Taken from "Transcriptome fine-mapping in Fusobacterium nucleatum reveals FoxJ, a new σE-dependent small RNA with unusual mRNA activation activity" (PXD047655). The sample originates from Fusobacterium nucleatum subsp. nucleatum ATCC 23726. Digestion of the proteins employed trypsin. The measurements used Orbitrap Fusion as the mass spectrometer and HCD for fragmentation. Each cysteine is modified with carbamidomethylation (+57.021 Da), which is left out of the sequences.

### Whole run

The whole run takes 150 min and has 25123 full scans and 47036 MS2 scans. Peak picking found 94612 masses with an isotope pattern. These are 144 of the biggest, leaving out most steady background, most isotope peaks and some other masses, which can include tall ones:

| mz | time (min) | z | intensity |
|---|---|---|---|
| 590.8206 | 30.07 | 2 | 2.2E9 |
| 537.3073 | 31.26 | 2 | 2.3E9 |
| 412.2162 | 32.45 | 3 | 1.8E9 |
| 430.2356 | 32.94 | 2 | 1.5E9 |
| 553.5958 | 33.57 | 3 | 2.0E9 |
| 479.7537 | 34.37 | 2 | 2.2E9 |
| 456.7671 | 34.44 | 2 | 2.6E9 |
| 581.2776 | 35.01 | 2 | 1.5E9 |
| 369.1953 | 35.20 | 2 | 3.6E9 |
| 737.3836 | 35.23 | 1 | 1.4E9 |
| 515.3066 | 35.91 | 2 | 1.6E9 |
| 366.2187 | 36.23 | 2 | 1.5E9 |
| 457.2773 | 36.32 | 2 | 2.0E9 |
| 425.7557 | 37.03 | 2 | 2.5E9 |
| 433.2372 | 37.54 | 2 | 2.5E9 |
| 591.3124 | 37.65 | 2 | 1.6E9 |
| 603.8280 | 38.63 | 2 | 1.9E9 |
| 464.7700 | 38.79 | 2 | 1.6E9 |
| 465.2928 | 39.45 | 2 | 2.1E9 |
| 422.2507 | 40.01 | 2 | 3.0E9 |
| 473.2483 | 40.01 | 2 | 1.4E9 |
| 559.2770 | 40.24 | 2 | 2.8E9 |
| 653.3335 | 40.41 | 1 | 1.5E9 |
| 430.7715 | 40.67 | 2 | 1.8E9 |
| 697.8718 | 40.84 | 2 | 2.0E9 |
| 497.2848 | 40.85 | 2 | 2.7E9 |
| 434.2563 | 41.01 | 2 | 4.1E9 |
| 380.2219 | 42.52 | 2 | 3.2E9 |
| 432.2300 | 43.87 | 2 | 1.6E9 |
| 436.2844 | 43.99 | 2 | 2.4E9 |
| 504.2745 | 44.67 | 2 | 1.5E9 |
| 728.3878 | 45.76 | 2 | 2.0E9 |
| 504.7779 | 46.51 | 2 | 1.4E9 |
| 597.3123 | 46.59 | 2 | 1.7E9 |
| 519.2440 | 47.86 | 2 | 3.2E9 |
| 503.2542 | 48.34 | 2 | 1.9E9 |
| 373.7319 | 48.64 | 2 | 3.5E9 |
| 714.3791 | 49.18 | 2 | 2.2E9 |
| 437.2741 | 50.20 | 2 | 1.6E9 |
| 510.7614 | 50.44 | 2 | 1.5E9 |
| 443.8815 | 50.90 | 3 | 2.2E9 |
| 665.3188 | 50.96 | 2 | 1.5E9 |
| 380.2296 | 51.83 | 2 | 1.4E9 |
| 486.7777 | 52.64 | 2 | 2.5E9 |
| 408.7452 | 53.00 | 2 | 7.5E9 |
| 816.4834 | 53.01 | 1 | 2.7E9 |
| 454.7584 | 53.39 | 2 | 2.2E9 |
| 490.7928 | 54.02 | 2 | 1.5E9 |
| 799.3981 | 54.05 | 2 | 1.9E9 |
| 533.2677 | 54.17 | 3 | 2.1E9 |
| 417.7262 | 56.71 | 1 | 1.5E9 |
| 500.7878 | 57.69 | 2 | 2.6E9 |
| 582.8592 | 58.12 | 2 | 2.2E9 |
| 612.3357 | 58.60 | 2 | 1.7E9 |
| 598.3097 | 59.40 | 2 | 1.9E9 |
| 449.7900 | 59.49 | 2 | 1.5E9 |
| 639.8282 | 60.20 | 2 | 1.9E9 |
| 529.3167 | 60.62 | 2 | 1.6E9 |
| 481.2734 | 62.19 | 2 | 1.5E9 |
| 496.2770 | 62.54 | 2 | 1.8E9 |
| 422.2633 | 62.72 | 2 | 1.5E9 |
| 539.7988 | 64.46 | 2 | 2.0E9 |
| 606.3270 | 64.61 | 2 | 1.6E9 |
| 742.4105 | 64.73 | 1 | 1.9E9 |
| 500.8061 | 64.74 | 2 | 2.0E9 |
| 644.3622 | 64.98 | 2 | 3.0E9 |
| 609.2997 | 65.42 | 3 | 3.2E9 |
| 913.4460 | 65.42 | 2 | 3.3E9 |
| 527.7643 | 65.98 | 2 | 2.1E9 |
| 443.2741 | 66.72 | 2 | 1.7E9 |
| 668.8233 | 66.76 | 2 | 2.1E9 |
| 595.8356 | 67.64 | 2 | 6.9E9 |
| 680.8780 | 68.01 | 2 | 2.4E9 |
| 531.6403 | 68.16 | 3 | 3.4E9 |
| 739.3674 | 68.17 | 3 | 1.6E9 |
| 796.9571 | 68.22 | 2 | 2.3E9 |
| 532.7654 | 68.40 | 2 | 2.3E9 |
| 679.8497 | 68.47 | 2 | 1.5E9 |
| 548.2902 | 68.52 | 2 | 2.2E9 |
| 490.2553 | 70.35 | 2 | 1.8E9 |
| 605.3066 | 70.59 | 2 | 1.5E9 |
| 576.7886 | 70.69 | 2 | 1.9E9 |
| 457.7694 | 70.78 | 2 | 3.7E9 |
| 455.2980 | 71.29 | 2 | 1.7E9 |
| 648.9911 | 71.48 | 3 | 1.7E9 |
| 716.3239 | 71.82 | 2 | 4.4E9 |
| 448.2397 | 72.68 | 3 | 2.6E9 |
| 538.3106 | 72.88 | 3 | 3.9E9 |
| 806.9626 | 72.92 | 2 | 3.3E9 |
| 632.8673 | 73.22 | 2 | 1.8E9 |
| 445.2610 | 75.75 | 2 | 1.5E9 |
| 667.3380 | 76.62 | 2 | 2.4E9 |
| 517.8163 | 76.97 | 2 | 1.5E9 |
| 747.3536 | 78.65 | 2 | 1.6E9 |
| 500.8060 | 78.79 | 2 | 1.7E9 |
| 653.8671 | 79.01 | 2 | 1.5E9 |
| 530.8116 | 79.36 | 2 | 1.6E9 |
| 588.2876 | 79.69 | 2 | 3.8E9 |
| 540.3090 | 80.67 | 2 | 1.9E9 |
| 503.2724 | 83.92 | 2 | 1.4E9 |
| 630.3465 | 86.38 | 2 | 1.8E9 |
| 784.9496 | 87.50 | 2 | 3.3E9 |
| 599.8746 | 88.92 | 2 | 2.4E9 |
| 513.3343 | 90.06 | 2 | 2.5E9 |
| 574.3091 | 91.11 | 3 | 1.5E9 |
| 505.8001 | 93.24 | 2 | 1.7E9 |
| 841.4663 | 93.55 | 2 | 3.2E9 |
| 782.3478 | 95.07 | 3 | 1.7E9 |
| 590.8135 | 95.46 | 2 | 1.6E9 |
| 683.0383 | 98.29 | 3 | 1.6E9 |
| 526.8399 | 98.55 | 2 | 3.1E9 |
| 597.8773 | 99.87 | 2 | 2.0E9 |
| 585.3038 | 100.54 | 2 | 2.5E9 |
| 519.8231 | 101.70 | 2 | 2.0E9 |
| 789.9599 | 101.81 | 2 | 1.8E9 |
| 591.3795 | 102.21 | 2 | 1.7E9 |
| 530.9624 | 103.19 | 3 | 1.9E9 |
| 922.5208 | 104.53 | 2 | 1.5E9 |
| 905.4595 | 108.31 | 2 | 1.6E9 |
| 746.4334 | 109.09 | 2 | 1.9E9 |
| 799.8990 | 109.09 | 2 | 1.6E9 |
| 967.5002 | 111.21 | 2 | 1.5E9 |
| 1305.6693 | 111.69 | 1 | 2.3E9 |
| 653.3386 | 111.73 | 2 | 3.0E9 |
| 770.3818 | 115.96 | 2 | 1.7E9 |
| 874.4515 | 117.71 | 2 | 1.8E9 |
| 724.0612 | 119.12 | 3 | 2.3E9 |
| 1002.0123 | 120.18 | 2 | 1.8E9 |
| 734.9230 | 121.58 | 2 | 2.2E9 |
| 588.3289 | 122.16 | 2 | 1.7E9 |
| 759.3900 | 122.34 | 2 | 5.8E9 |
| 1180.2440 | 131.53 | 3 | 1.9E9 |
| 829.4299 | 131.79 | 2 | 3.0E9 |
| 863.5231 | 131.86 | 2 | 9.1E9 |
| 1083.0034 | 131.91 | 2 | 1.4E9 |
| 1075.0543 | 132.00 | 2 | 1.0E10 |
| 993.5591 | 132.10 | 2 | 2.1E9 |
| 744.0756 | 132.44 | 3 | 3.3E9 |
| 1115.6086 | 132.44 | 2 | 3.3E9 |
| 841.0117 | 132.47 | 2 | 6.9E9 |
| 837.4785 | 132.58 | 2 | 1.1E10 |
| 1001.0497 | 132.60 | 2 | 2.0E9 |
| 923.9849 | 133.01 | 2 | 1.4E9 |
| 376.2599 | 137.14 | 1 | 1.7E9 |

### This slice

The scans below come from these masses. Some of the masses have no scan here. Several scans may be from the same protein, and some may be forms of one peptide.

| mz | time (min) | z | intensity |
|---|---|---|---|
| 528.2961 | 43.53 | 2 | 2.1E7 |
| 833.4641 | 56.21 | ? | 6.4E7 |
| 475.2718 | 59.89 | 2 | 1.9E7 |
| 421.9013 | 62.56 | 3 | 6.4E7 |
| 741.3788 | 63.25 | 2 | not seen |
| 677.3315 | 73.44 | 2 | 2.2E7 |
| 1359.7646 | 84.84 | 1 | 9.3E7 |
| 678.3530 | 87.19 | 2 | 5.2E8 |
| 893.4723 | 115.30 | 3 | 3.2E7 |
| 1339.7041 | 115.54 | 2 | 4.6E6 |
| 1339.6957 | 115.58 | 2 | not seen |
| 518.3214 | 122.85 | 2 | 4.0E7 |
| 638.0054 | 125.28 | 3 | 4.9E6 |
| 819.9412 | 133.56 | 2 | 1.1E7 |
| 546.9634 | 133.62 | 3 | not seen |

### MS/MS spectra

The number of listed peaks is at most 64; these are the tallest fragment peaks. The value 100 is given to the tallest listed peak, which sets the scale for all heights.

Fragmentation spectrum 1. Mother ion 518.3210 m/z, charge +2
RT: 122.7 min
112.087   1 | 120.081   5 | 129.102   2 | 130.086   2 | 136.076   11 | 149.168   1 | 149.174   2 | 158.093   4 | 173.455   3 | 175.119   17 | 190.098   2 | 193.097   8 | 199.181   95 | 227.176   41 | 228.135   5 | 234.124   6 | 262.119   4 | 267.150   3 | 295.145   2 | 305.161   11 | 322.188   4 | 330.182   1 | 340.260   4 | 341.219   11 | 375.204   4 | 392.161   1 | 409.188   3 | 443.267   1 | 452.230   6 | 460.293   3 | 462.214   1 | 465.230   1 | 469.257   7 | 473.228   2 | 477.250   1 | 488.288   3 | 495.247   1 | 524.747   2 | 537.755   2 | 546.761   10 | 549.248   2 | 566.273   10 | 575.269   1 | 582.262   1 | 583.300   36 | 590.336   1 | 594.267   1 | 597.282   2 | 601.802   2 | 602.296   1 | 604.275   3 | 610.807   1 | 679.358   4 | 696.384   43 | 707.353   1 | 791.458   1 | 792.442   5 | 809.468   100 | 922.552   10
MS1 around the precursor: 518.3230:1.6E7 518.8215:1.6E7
Suggested sequence: LILLNFFR [firm]
Source protein: Uncharacterized protein (HMPREF0397_1329, D5RDP4)
Interpreted peaks:
imm(R-NH3)	112.087
imm(F)	120.081
y1-NH3	158.093
y1	175.119
a2	199.181
b2	227.176
internal LN	228.135
internal NF-CO	234.124
internal NF	262.119
internal FF-CO	267.150
internal FF	295.145
y2-NH3	305.161
y2	322.188
b3	340.260
internal LLN	341.219
internal LNF	375.204
internal NFF	409.188
y3-NH3	452.230
y3	469.257
internal LLNF	488.288
y4-NH3	566.273
y4	583.300
y5-NH3	679.358
y5	696.384
y6-NH3	792.442
y6	809.468
y7	922.552

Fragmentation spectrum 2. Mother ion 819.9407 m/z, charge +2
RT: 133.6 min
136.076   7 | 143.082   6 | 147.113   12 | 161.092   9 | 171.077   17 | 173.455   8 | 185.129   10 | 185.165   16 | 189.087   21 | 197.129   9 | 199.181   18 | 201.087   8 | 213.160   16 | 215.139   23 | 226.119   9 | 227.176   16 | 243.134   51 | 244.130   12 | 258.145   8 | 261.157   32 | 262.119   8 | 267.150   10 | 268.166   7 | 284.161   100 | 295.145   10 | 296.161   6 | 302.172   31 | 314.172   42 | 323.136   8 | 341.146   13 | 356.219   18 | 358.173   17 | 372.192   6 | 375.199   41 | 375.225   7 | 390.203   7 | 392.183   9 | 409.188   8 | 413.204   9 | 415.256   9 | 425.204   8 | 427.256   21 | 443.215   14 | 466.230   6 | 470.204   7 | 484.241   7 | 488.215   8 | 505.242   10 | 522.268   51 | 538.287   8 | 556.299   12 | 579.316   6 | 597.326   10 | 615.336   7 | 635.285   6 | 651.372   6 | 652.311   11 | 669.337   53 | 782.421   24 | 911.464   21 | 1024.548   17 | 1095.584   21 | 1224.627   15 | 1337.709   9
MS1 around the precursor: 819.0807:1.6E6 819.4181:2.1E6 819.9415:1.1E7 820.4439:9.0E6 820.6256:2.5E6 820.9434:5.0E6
Suggested sequence: STILEALEIFFNNK [firm]
Source protein: Uncharacterized protein (HMPREF0397_1329, D5RDP4)
Interpreted peaks:
y1	147.113
a2	161.092
b2-H2O	171.077
internal AL	185.129
b2	189.087
internal TI-H2O	197.129
internal IL-CO	199.181
internal EA	201.087
internal TI	215.139
internal IL	227.176
internal LE	243.134
y2-NH3	244.130
y2	261.157
internal FN	262.119
internal FF-CO	267.150
b3-H2O	284.161
internal FF	295.145
internal LEA-H2O	296.161
b3	302.172
internal LEA	314.172
internal ILE	356.219
y3-NH3	358.173
internal EIF-H2O	372.192
y3	375.199
internal EIF	390.203
internal FFN	409.188
b4	415.256
internal ILEA	427.256
internal EALE	443.215
y4-NH3	505.242
y4	522.268
b6-H2O	597.326
b6	615.336
y5-NH3	652.311
y5	669.337
y6	782.421
y7	911.464
y8	1024.548
y9	1095.584
y10	1224.627
y11	1337.709

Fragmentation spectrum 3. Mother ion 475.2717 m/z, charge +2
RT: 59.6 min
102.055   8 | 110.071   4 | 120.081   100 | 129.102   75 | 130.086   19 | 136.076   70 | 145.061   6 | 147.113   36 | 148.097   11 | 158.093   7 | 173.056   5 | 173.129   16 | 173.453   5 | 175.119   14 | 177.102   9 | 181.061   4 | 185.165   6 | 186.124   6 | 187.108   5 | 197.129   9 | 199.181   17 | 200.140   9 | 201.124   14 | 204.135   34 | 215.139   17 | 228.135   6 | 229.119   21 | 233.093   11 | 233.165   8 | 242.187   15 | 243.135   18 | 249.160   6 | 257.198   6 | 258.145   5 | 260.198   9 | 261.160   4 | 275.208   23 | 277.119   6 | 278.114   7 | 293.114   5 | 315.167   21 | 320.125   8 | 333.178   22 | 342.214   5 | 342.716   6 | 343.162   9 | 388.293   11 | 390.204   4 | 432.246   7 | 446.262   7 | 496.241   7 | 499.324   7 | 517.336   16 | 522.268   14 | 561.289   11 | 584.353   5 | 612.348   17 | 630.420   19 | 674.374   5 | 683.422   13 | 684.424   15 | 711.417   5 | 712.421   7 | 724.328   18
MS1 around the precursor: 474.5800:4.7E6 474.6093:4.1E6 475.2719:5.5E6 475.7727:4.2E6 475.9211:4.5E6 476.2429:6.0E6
Suggested sequence: DGFLEIKK [firm]
Source protein: Uncharacterized protein (HMPREF0397_1329, D5RDP4)
Interpreted peaks:
imm(E)	102.055
imm(F)	120.081
y1-H2O	129.102
y1-NH3	130.086
a2	145.061
y1	147.113
b2	173.056
y2-H2O	257.198
y2	275.208
b3	320.125
y3	388.293
internal FLE	390.204
y4-H2O	499.324
y4	517.336
y5	630.420

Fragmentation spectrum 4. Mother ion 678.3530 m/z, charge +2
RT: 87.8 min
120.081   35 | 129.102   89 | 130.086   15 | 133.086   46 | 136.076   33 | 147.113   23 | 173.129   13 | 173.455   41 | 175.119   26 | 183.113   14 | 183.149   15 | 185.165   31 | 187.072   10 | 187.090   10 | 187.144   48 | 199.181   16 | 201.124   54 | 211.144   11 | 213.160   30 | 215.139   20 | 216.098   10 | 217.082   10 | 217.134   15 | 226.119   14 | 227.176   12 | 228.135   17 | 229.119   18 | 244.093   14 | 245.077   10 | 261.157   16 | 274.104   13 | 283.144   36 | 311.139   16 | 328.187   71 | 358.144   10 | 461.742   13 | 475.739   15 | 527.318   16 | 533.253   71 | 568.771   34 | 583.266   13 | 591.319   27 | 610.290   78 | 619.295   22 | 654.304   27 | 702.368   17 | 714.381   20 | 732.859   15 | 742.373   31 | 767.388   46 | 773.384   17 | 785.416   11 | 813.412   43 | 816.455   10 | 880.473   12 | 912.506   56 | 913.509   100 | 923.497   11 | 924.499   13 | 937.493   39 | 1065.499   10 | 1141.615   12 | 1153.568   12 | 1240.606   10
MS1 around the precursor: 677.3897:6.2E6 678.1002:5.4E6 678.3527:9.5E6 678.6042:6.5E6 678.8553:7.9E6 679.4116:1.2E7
Suggested sequence: ISSEGILAFCTR at M+2 [firm]
Source protein: Uncharacterized protein (HMPREF0397_1329, D5RDP4)
Interpreted peaks:
imm(F)	120.081
a2	173.129
y1	175.119
b2-H2O	183.113
b2	201.124
internal SEG	274.104
y10-NH3^2+	568.771
y4	583.266
y5	654.304
y6	767.388
y7	880.473
y8	937.493
y10	1153.568
y11	1240.606

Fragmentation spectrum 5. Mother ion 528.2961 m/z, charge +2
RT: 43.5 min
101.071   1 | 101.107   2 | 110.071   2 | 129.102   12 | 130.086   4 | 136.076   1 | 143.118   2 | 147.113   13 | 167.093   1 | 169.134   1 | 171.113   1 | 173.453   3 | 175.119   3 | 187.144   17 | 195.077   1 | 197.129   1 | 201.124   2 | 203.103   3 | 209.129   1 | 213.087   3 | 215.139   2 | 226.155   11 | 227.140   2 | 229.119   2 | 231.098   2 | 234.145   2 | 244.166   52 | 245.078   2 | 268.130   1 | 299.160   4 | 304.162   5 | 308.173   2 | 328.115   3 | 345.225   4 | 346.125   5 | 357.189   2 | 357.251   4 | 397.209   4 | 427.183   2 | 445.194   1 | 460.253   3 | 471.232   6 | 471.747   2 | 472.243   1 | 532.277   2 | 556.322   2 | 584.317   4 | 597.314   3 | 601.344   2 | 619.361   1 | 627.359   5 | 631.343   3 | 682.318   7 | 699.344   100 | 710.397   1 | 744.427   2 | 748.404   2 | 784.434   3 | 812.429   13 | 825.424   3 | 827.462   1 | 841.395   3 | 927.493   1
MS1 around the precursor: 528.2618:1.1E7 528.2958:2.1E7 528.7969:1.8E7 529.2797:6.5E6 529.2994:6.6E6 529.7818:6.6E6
Suggested sequence: RAENLDIPK [firm]
Source protein: Uncharacterized protein (HMPREF0397_1329, D5RDP4)
Interpreted peaks:
imm(K)	101.107
y1-H2O	129.102
y1-NH3	130.086
y1	147.113
internal LD-CO	201.124
y2-H2O	226.155
y2-NH3	227.140
internal LD	229.119
y2	244.166
b3	357.189
y3	357.251
b4	471.232
a5	556.322
b5	584.317
b6-NH3	682.318
b6	699.344
a7	784.434
b7	812.429

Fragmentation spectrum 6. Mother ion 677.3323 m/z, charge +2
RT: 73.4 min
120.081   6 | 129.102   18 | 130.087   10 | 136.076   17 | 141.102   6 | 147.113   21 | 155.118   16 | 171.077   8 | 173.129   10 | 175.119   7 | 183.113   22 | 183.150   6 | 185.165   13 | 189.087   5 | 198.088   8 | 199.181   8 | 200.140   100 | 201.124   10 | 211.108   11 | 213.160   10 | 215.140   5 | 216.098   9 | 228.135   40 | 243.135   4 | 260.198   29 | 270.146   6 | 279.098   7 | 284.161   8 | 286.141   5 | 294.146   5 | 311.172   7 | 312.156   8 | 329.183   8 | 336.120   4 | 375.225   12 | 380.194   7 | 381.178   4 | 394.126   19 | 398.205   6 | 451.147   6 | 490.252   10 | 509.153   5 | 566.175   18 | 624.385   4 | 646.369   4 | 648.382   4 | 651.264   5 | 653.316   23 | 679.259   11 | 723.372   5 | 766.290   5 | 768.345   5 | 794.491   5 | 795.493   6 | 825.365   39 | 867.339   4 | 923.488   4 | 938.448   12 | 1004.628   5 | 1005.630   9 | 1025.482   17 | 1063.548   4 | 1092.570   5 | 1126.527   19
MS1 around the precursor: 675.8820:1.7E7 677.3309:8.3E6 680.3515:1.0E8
Suggested sequence: NLTSIGDYDDIK [firm]
Source protein: Uncharacterized protein (HMPREF0397_1329, D5RDP4)
Interpreted peaks:
y1-H2O	129.102
y1-NH3	130.087
imm(Y)	136.076
y1	147.113
internal TS-H2O	171.077
internal SI-CO	173.129
internal SI-H2O	183.113
internal TS	189.087
a2	200.140
internal SI	201.124
b2-NH3	211.108
internal LT	215.140
b2	228.135
y2	260.198
internal DY	279.098
internal IGD	286.141
b3-H2O	311.172
b3-NH3	312.156
b3	329.183
internal GDY	336.120
y3	375.225
internal DYD	394.126
b4-H2O	398.205
internal GDYD	451.147
y4	490.252
internal DYDD	509.153
y5	653.316
y6	768.345
y7	825.365
y8	938.448
y9	1025.482
y10	1126.527

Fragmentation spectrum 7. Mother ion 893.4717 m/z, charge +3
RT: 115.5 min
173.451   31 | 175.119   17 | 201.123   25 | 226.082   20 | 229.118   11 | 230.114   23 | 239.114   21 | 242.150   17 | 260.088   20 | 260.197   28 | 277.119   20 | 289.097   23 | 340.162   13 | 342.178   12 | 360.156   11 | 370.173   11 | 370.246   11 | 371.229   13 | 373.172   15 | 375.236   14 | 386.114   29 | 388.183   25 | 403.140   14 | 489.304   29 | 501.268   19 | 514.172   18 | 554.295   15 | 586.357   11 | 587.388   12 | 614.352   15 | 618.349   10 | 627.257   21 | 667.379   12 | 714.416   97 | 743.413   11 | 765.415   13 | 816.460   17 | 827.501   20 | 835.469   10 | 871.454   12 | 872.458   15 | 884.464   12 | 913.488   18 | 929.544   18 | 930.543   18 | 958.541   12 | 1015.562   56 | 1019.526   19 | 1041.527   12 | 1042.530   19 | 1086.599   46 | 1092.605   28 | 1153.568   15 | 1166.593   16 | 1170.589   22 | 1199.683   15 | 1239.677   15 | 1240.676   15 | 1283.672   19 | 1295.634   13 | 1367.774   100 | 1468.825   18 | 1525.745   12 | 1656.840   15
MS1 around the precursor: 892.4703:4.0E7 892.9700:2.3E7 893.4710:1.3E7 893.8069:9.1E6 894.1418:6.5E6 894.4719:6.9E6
Suggested sequence: ENCQIILTTHTPALAGMLPLESLR [good]
Source protein: Uncharacterized protein (HMPREF0397_1329, D5RDP4)
Interpreted peaks:
y1	175.119
b2-H2O	226.082
internal LAG	242.150
internal TTH	340.162
y3	375.236
b3-H2O	386.114
internal NCQ	403.140
b4-H2O	514.172
b5-H2O	627.257
y6	714.416
y7	827.501
y8	958.541
y9	1015.562
y10	1086.599
y11	1199.683
y13	1367.774
y14	1468.825
Likely interfering peptide: KSGDLLQEFFETQIK (2+, m/z 891.97): y2 260.197, b4 388.183, y4 489.304, b5 501.268, b6 614.352, y5 618.349, y6 765.415, b8 871.454, y8 1041.527

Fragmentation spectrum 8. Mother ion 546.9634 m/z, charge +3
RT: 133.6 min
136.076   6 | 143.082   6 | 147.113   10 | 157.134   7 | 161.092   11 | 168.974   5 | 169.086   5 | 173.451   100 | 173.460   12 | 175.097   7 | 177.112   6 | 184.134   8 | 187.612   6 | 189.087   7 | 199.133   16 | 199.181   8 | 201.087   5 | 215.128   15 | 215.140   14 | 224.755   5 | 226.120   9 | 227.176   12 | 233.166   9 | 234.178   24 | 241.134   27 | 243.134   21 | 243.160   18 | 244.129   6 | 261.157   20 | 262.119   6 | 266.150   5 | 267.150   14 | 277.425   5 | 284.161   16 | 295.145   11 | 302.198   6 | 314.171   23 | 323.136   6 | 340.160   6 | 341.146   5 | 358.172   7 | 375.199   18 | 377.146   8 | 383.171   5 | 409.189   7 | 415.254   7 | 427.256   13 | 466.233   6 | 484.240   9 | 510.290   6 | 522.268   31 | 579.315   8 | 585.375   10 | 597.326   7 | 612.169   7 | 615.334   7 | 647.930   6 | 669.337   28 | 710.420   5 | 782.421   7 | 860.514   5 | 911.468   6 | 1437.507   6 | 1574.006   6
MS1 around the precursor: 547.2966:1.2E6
The same neutral mass as scan 2, in a different charge state and at about the same time. Shared peaks include that scan's b6, y1, y2, y3, y4, y5, y6 and y7.
Suggested sequence: STILEALEIFFNNK [firm]
Source protein: Uncharacterized protein (HMPREF0397_1329, D5RDP4)
Interpreted peaks:
y1	147.113
a2	161.092
b2	189.087
y2-NH3	244.129
y2	261.157
b3-H2O	284.161
internal LEA	314.171
y3-NH3	358.172
y3	375.199
internal FFN	409.189
b4	415.254
internal ILEA	427.256
y4	522.268
b6-H2O	597.326
b6	615.334
y5	669.337
y6	782.421
y7	911.468

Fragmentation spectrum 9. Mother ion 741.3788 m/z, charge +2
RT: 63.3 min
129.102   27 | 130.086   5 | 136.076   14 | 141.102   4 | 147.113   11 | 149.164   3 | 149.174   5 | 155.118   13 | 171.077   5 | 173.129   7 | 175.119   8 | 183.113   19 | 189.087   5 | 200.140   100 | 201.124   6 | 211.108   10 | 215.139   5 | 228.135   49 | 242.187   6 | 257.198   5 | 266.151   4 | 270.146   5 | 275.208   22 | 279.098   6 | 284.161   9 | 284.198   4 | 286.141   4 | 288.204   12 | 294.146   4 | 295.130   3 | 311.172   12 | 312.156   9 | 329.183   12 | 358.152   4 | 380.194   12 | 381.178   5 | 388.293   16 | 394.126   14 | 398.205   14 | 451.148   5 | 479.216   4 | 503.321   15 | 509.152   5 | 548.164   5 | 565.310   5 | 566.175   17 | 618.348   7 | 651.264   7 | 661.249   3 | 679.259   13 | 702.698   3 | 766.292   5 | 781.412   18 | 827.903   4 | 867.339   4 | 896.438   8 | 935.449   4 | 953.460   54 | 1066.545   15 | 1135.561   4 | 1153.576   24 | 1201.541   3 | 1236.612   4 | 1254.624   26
Compared with scan 6, this peptide measures about 128.09 Da heavier. Recurring here: scan 6's b2, b3 and y1. Moved by the same mass: scan 6's y2 to 388.293 (y3 here), y3 to 503.321 (y4 here), y4 to 618.348 (y5 here), y5 to 781.412 (y6 here), y6 to 896.438 (y7 here).
Suggested sequence: NLTSIGDYDDIKK [firm]
Source protein: Uncharacterized protein (HMPREF0397_1329, D5RDP4)
Interpreted peaks:
y1-H2O	129.102
y1-NH3	130.086
imm(Y)	136.076
y1	147.113
internal TS-H2O	171.077
internal SI-CO	173.129
internal SI-H2O	183.113
internal TS	189.087
a2	200.140
internal SI	201.124
b2-NH3	211.108
internal LT	215.139
b2	228.135
internal IK	242.187
y2-H2O	257.198
y2	275.208
internal DY	279.098
internal IGD	286.141
b3-H2O	311.172
b3-NH3	312.156
b3	329.183
y3	388.293
internal DYD	394.126
b4-H2O	398.205
internal GDYD	451.148
y4	503.321
internal DYDD	509.152
y5	618.348
y6	781.412
y7	896.438
y8-H2O	935.449
y8	953.460
y9	1066.545
y10-H2O	1135.561
y10	1153.576
y11-H2O	1236.612
y11	1254.624

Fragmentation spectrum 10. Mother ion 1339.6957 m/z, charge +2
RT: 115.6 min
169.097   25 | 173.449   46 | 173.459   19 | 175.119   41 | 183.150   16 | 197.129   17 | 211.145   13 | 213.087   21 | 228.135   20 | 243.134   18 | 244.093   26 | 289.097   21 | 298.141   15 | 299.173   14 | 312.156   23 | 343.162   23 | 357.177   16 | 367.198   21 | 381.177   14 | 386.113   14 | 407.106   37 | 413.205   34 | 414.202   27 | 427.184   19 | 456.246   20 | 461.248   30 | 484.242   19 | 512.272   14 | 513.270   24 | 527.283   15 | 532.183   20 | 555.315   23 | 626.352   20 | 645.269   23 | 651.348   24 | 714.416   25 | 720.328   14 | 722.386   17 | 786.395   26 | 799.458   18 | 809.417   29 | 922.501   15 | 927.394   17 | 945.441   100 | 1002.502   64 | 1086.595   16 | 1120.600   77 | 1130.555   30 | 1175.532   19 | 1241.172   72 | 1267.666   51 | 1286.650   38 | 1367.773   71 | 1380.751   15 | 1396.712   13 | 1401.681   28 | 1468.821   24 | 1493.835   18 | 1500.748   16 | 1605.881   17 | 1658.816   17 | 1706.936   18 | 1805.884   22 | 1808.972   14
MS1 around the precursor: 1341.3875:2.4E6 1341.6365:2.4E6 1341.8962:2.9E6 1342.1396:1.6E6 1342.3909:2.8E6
The same neutral mass as scan 7, in a different charge state and at about the same time. The peaks in common include scan 7's y1, y6, y10, y13 and y14.
Suggested sequence: ENCQIILTTHTPALAGMLPLESLR [good]
Source protein: Uncharacterized protein (HMPREF0397_1329, D5RDP4)
Interpreted peaks:
y1	175.119
b2	244.093
b3-H2O	386.113
b4	532.183
b5	645.269
y6	714.416
y10	1086.595
y13	1367.773
y14	1468.821
y15	1605.881
y16	1706.936

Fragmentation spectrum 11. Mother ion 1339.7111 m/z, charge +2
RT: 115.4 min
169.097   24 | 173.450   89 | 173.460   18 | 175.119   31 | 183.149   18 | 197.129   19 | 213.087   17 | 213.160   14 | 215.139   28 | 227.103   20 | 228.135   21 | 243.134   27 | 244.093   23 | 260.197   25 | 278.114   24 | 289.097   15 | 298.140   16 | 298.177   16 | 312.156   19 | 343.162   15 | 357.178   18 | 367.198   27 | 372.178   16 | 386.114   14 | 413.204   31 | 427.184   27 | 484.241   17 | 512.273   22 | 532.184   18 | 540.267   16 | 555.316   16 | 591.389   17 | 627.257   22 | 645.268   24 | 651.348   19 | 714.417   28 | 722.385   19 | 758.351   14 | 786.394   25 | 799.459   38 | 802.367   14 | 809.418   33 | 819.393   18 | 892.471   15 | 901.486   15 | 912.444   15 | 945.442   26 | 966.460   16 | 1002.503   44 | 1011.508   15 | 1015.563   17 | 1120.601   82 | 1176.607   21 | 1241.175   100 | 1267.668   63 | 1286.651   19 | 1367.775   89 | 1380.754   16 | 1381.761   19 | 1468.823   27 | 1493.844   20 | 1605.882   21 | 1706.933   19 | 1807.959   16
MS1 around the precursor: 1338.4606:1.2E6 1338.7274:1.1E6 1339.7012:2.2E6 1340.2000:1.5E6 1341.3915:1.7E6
Same neutral mass as scan 7, in a different charge state and at about the same time. Recurring here: that scan's y1, y6, y9, y13 and y14.
Suggested sequence: ENCQIILTTHTPALAGMLPLESLR [firm]
Source protein: Uncharacterized protein (HMPREF0397_1329, D5RDP4)
Interpreted peaks:
y1	175.119
b2	244.093
b3-H2O	386.114
b4	532.184
b5-H2O	627.257
b5	645.268
y6	714.417
b6	758.351
y9	1015.563
y13	1367.775
y14	1468.823
y15	1605.882
y16	1706.933

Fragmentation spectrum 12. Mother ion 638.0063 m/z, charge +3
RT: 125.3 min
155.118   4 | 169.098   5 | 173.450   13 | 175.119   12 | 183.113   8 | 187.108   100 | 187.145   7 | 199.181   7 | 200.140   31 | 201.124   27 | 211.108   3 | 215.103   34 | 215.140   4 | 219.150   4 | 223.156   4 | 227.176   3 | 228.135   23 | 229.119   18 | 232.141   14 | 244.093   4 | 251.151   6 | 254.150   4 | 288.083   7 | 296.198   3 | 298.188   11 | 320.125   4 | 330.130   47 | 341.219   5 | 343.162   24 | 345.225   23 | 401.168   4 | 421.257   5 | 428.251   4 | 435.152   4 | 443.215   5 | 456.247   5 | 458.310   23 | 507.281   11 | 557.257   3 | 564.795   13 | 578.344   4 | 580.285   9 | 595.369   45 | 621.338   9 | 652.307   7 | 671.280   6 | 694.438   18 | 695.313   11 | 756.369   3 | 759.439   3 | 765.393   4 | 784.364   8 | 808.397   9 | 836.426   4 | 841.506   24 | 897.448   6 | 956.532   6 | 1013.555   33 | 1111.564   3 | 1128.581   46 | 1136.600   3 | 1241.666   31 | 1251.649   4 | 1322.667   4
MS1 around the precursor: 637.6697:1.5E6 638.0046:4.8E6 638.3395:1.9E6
Suggested sequence: DVDLNILDGDFVHIIGR at M+1 [good]
Source protein: ABC transporter, ATP-binding protein (HMPREF0397_0843, D5RCA8)
Interpreted peaks:
y1	175.119
a2	187.108
internal IL-CO	199.181
internal LN-CO	200.140
internal DL-CO	201.124
b2	215.103
internal HI-CO	223.156
internal IL	227.176
internal LN	228.135
internal DL	229.119
y2	232.141
internal HI	251.151
internal DGD	288.083
y5^2+	298.188
internal GDF	320.125
b3	330.130
internal LNI	341.219
internal DLN	343.162
y3	345.225
internal LDGD	401.168
y7^2+	421.257
internal DGDF	435.152
b4	443.215
internal DLNI	456.247
y4	458.310
y9^2+	507.281
b5	557.257
y10^2+	564.795
y5-NH3	578.344
y5	595.369
y11^2+	621.338
y6	694.438
y7	841.506
y8	956.532
y9	1013.555
y10-NH3	1111.564
y10	1128.581
y11	1241.666

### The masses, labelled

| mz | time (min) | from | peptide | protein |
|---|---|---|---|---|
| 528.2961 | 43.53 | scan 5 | RAENLDIPK | Uncharacterized protein (D5RDP4) |
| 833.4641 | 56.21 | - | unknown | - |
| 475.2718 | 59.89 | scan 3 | DGFLEIKK | Uncharacterized protein (D5RDP4) |
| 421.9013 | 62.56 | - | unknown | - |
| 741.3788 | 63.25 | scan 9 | NLTSIGDYDDIKK | Uncharacterized protein (D5RDP4) |
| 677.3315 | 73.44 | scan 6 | NLTSIGDYDDIK | Uncharacterized protein (D5RDP4) |
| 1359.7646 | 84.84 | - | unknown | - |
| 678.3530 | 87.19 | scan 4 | ISSEGILAFCTR at M+2 | Uncharacterized protein (D5RDP4) |
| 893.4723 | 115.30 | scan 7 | ENCQIILTTHTPALAGMLPLESLR | Uncharacterized protein (D5RDP4) |
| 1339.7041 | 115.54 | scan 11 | ENCQIILTTHTPALAGMLPLESLR | Uncharacterized protein (D5RDP4) |
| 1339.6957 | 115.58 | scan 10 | ENCQIILTTHTPALAGMLPLESLR | Uncharacterized protein (D5RDP4) |
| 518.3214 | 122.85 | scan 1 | LILLNFFR | Uncharacterized protein (D5RDP4) |
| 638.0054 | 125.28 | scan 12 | DVDLNILDGDFVHIIGR at M+1 | ABC transporter, ATP-binding protein (D5RCA8) |
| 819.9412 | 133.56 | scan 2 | STILEALEIFFNNK | Uncharacterized protein (D5RDP4) |
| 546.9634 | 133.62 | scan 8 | STILEALEIFFNNK | Uncharacterized protein (D5RDP4) |

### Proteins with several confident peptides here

- Scans 1, 2, 3, 4, 5, 6, 7, 8, 9, 10 and 11: 8 peptides of Uncharacterized protein (HMPREF0397_1329, D5RDP4). These scans cover residues 37-50, 102-109, 148-156, 310-317, 363-386, 511-522 and 541-553 of its 602 residues.